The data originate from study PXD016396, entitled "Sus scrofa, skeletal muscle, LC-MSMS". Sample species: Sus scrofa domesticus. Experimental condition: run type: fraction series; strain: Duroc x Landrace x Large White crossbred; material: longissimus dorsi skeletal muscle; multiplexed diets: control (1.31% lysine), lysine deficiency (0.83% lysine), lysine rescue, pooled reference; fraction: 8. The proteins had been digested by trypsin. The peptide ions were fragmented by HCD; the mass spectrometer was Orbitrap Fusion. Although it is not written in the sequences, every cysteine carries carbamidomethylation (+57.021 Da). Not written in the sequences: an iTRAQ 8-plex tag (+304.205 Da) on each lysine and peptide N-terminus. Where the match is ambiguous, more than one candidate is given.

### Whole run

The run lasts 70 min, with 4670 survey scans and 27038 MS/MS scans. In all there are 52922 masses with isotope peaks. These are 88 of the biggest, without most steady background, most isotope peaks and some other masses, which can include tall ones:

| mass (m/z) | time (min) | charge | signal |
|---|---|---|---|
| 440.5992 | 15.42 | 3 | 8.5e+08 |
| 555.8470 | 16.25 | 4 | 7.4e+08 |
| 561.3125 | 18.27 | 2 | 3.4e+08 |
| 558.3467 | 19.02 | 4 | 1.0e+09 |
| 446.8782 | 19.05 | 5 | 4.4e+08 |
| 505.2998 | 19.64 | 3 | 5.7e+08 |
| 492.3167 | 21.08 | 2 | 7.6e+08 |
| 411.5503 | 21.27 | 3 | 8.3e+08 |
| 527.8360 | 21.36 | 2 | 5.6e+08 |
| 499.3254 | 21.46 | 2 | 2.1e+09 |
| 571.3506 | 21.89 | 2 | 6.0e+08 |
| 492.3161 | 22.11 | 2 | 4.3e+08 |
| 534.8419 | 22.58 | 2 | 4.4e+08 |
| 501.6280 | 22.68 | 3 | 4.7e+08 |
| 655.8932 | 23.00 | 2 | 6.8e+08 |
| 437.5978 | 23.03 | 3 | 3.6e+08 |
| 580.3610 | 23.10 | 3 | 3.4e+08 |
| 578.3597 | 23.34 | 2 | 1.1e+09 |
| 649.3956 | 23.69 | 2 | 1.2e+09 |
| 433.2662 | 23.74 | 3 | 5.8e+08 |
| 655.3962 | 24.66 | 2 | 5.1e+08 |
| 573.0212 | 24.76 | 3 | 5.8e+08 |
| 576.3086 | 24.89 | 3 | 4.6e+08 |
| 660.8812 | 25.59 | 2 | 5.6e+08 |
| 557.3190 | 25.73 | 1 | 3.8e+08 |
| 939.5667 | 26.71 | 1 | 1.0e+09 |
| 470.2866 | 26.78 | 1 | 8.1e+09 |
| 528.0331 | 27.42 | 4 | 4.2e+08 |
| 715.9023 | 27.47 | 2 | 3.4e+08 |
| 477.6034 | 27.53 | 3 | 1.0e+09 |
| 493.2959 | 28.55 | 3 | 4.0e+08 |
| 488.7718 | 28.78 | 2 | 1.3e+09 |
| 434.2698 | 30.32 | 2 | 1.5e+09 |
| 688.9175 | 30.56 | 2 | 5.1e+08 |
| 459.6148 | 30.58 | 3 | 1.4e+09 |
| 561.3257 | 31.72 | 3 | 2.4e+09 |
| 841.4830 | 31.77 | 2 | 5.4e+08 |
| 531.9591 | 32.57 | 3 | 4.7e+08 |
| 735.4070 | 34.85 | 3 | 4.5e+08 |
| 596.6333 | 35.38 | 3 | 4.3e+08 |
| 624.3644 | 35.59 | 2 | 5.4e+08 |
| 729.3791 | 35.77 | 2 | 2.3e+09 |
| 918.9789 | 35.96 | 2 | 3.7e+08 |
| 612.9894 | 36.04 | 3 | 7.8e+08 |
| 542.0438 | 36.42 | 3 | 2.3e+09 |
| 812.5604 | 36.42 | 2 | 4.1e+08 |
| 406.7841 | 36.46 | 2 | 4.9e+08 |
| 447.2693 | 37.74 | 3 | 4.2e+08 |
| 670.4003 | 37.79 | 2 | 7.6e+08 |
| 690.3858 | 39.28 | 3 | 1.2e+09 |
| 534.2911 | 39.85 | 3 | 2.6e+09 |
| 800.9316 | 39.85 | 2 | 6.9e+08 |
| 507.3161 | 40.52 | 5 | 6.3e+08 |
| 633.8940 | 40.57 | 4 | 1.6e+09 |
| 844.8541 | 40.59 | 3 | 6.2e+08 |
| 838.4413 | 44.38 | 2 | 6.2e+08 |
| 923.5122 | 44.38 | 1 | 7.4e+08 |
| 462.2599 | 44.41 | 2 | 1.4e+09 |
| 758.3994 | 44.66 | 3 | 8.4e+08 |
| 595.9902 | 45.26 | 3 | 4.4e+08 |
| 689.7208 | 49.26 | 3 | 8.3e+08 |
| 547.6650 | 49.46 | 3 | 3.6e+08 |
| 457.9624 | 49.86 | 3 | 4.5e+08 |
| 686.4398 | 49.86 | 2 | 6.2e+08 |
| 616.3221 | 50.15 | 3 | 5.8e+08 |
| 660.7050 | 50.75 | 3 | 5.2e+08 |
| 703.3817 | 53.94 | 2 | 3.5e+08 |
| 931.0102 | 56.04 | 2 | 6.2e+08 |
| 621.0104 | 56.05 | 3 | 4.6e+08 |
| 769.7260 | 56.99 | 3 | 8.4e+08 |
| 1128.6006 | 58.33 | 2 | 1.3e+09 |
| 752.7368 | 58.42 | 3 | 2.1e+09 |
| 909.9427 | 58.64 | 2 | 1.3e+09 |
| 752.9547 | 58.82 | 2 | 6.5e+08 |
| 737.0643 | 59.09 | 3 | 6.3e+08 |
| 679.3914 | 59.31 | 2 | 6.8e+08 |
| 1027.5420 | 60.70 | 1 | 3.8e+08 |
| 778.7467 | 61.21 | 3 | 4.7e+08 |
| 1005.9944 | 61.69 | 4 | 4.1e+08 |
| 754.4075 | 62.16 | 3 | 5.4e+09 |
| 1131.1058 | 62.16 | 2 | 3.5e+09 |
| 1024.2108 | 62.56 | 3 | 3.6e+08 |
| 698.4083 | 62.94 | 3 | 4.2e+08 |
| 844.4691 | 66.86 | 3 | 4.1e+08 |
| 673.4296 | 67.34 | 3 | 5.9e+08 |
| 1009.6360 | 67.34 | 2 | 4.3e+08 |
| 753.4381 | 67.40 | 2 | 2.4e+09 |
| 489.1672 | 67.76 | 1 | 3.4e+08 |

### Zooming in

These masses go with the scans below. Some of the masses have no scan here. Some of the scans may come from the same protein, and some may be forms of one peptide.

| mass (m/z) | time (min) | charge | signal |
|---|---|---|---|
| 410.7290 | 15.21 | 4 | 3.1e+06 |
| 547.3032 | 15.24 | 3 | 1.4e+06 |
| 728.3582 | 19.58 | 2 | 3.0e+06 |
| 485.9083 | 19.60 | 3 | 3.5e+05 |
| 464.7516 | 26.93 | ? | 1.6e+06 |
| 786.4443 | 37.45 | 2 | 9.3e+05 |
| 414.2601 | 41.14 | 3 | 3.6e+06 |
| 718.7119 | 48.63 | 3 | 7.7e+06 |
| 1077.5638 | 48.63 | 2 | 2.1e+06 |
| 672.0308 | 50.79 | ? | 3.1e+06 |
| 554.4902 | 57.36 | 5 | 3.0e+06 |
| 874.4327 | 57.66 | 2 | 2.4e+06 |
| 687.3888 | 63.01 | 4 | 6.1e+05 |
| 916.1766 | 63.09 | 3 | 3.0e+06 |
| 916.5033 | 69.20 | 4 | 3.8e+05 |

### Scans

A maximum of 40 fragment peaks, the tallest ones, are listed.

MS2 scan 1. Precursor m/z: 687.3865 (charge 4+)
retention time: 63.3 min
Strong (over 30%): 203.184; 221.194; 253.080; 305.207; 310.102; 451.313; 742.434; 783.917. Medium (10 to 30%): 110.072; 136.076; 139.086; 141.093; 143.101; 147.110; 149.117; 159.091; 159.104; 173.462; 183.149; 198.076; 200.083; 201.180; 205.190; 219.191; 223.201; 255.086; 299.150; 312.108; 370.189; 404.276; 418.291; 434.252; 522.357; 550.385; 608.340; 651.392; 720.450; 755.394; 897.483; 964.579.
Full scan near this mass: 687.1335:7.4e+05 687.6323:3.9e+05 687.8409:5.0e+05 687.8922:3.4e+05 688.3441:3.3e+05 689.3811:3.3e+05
Match: EAYKDFFGINPISGFK isolated at M+1
Certainty: 0.85
Fragment matches: y1 = 451.313 | y4 = 742.434 | b8++ = 783.917 | b10++ = 897.483 | b5++ = 608.340 | Imm-Y = 136.076 | b1 = 434.252

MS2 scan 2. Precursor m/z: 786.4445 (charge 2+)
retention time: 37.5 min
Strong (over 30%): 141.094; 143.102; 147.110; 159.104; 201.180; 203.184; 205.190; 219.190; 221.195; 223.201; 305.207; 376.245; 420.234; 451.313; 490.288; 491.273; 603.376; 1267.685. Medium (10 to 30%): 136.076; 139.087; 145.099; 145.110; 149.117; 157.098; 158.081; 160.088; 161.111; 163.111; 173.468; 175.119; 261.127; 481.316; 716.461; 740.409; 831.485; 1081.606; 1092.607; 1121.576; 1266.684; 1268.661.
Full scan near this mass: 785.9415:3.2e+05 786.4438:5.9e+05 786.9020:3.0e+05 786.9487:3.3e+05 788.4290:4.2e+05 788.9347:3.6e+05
Match: DAPELGYAK
Certainty: 0.90
Fragment matches: b1 = 420.234 | y1 = 451.313 | b2 = 491.273 | intact tag = 305.207 | Imm-Y = 136.076 | y7 = 1081.606

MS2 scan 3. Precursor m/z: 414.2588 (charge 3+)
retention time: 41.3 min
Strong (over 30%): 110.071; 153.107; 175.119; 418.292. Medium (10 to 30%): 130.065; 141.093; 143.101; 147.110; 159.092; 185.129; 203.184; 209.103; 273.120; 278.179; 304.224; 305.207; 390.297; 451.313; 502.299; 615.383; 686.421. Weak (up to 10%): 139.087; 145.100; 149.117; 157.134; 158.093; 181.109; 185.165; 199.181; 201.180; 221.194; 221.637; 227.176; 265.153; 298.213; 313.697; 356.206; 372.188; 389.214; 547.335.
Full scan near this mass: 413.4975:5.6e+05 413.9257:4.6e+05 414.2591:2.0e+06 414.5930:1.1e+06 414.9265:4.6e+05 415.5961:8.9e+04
Match: IHALLVDR
Certainty: 0.99
Fragment matches: Imm-H = 110.071 | b1 = 418.292 | y1 = 175.119 | b2++ = 278.179 | y6 = 686.421 | y5 = 615.383 | y4 = 502.299 | a1 = 390.297 | y2-NH3 = 273.120 | internal AL = 185.129 | internal HA = 209.103 | y3 = 389.214 | b3++ = 313.697 | internal ALL = 298.213 | internal LL = 227.176 | y1-NH3 = 158.093 | internal HA-CO = 181.109 | internal AL-CO = 157.134 | y3-NH3 = 372.188 | internal LL-CO = 199.181

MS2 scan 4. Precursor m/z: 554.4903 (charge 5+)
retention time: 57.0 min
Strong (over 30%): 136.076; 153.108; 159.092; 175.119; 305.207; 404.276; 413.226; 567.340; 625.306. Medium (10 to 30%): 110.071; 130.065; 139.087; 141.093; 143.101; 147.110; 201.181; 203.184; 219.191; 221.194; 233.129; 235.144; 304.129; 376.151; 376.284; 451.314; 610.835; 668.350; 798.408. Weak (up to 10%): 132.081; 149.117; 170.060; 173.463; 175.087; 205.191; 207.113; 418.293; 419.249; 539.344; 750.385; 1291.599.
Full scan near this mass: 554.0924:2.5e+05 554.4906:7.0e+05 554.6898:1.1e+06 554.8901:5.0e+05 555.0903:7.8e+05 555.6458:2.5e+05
Match: VYVSSFWPYDYKPDTHR
Certainty: 0.99
Fragment matches: Imm-Y = 136.076 | b1 = 404.276 | Imm-W = 159.092 | b2 = 567.340 | y5 = 625.306 | y3 = 413.226 | y1 = 175.119 | y10++ = 798.408 | y7++ = 610.835 | Imm-H = 110.071 | internal PYD = 376.151 | y8++ = 668.350 | a1 = 376.284 | a2 = 539.344 | y3++ = 207.113

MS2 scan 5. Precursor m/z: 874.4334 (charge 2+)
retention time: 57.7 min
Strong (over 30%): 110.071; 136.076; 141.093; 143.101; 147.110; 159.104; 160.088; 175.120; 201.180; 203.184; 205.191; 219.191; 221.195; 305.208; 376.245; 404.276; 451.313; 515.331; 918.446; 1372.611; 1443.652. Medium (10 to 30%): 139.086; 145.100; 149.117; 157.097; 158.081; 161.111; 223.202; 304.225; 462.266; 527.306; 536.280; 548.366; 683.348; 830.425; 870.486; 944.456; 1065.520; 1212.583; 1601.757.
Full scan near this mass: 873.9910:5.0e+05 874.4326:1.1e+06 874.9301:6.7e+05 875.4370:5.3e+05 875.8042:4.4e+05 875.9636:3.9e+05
Match: ACFFNCEVLQR
Certainty: 0.99
Fragment matches: b1 = 376.245 | y1 = 175.120 | y10 = 1372.611 | y4 = 515.331 | y7 = 918.446 | y8 = 1065.520 | b2 = 536.280 | b4 = 830.425 | y9 = 1212.583 | b3 = 683.348 | b5 = 944.456

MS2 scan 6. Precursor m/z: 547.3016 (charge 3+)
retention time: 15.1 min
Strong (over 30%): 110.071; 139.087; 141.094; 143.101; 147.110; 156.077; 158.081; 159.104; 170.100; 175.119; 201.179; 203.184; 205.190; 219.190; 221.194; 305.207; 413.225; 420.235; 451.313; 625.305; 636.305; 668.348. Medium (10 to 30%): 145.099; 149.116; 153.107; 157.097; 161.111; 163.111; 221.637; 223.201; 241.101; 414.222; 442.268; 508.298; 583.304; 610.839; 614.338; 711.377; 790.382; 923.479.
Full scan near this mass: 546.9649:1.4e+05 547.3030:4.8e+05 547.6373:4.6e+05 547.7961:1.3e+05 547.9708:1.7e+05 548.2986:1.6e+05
Against scan 4, the neutral mass is about 1128.53 Da lighter. Recurring here: that scan's y1, y3, y5 and y7++.
Match: DYKPDTHR
Certainty: 0.95
Fragment matches: b1 = 420.235 | Imm-H = 110.071 | y3 = 413.225 | y1 = 175.119 | y5 = 625.305 | b3++ = 508.298 | b5++ = 614.338 | y7++ = 610.839 | b2 = 583.304

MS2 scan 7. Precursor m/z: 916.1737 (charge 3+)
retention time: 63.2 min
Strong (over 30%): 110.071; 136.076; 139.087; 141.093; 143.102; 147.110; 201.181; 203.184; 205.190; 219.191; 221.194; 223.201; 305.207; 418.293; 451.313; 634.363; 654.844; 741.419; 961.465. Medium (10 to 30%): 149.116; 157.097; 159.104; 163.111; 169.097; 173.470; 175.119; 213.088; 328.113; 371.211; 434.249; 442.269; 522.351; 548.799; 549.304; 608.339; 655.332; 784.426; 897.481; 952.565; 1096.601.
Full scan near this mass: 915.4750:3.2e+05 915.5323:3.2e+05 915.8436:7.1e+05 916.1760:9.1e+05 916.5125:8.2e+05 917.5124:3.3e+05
Match: EAYKDFFGINPISGFK isolated at M+1
Certainty: 0.40
Also possible: EAYKDFFGIN[+0.9840]PISGFK (prob. 0.15)
A deamidated peptide is hard to tell from a heavier isotope of the unmodified one.
Fragment matches under the best match: y1 = 451.313 | intact tag = 305.207 | Imm-Y = 136.076 | b1 = 434.249 | b5++ = 608.339 | b10++ = 897.481 | y6 = 952.565

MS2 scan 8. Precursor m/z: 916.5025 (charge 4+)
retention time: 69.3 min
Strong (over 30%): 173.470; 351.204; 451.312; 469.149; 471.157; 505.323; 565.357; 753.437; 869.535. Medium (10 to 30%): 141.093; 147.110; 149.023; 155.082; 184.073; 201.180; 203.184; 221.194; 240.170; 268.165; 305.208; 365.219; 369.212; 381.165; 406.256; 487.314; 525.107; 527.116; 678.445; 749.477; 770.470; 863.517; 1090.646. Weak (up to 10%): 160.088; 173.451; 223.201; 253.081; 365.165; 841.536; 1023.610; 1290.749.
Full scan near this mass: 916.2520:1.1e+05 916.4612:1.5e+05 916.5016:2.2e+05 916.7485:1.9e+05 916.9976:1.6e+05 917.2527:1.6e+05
Match: not identified
Some peaks fit a peptide that may have been co-isolated: TVPPAVPGITFLSGGQSEEEASINLNAINK (4+), giving y2 = 565.357 | y3 = 678.445 | b5 = 770.470 | b6 = 869.535 | b8 = 1023.610 | y7 = 1090.646

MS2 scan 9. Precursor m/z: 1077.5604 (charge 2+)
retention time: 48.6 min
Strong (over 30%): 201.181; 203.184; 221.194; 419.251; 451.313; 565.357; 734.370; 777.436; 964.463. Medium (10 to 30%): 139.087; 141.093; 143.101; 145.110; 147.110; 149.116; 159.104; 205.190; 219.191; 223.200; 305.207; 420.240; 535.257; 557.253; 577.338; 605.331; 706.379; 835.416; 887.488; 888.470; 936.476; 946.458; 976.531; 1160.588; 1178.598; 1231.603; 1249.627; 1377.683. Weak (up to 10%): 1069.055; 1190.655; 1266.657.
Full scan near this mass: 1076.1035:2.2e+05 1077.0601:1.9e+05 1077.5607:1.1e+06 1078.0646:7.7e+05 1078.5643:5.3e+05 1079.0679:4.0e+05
Match: NWETEITAQPDGGK
Certainty: 0.99
Fragment matches: b1 = 419.251 | y5 = 777.436 | y3 = 565.357 | b5 = 964.463 | b3 = 734.370 | y1 = 451.313 | b2 = 605.331 | b9 = 1377.683 | a2 = 577.338 | b7 = 1178.598 | b4 = 835.416 | y6-NH3 = 888.470 | b8 = 1249.627 | y7 = 976.531 | b7-H2O = 1160.588 | b8-H2O = 1231.603 | b5-H2O = 946.458 | a3 = 706.379 | y6-H2O = 887.488 | p-NH3++ = 1069.055 | y9 = 1190.655

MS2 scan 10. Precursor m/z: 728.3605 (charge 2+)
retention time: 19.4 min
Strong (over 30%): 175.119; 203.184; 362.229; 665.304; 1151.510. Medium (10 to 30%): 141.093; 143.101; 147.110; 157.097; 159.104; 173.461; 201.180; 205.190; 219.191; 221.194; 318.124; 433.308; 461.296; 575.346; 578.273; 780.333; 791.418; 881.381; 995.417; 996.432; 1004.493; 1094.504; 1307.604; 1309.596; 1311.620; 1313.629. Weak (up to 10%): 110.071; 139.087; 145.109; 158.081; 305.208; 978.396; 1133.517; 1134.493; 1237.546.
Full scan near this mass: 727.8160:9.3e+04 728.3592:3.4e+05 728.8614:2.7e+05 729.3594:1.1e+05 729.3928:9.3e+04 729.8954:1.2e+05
Match: GVNTDSGSVCR
Certainty: 0.99
Fragment matches: y6 = 665.304 | b1 = 362.229 | y1 = 175.119 | y9 = 995.417 | y2-NH3 = 318.124 | b5 = 791.418 | b2 = 461.296 | a2 = 433.308 | b3 = 575.346 | y7 = 780.333 | b8-H2O = 1004.493 | y8 = 881.381 | y10 = 1094.504 | y5 = 578.273 | y9-NH3 = 978.396

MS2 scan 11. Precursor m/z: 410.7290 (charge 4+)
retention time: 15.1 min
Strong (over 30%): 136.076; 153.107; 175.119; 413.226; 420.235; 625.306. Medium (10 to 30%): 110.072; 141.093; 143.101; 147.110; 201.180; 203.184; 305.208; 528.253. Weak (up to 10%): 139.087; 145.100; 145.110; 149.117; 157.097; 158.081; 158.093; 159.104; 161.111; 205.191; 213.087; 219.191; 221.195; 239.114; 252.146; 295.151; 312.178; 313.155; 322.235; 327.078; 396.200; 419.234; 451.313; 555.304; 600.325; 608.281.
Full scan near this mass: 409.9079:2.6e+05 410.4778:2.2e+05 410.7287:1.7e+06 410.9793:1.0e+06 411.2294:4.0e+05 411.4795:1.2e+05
Same neutral mass as scan 6, in a different charge state and at about the same time. Shared peaks include that scan's b1, y1, y3 and y5.
Match: DYKPDTHR
Certainty: 0.99
Fragment matches: b1 = 420.235 | Imm-Y = 136.076 | y3 = 413.226 | y1 = 175.119 | y5 = 625.306 | y4 = 528.253 | Imm-H = 110.072 | internal TH = 239.114 | y2 = 312.178 | a2 = 555.304 | y2-NH3 = 295.151 | y5++ = 313.155 | internal PD = 213.087 | y1-NH3 = 158.093 | y5-NH3 = 608.281 | y3-NH3 = 396.200

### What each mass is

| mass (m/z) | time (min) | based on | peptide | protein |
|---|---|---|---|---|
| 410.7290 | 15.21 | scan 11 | DYKPDTHR | SRL |
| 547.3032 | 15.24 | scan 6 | DYKPDTHR | SRL |
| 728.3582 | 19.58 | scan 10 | GVNTDSGSVCR | Xaa-Pro dipeptidase (A0A481BIM5) |
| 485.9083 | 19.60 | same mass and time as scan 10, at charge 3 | GVNTDSGSVCR | Xaa-Pro dipeptidase (A0A481BIM5) |
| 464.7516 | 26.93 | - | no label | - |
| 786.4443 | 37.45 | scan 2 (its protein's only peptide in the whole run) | DAPELGYAK | NPLOC4 (rests on one peptide) |
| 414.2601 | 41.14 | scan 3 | IHALLVDR | SRL |
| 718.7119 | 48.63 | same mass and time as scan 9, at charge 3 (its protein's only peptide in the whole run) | NWETEITAQPDGGK | CLEC3B (rests on one peptide) |
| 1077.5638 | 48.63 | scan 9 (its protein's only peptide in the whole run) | NWETEITAQPDGGK | CLEC3B (rests on one peptide) |
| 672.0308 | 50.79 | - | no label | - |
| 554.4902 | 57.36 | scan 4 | VYVSSFWPYDYKPDTHR | SRL |
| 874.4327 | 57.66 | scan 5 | ACFFNCEVLQR | Xaa-Pro dipeptidase (A0A481BIM5) |
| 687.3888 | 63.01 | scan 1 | EAYKDFFGINPISGFK isolated at M+1 | SRL |
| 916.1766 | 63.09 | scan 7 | EAYKDFFGINPISGFK isolated at M+1 (only a guess) | SRL, if the peptide is right |
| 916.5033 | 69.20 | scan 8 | no label | - |

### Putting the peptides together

- Scans 1, 3, 4, 6 and 11: 4 peptides of Sarcalumenin (SRL, F1RK48). These scans cover residues 619-635, 673-680 and 730-745 of its 804 residues. Scan 7 may belong here too.
- Scans 5 and 10: 2 peptides of Xaa-Pro dipeptidase (A0A481BIM5). These scans cover residues 149-159 and 432-442 of its 498 residues.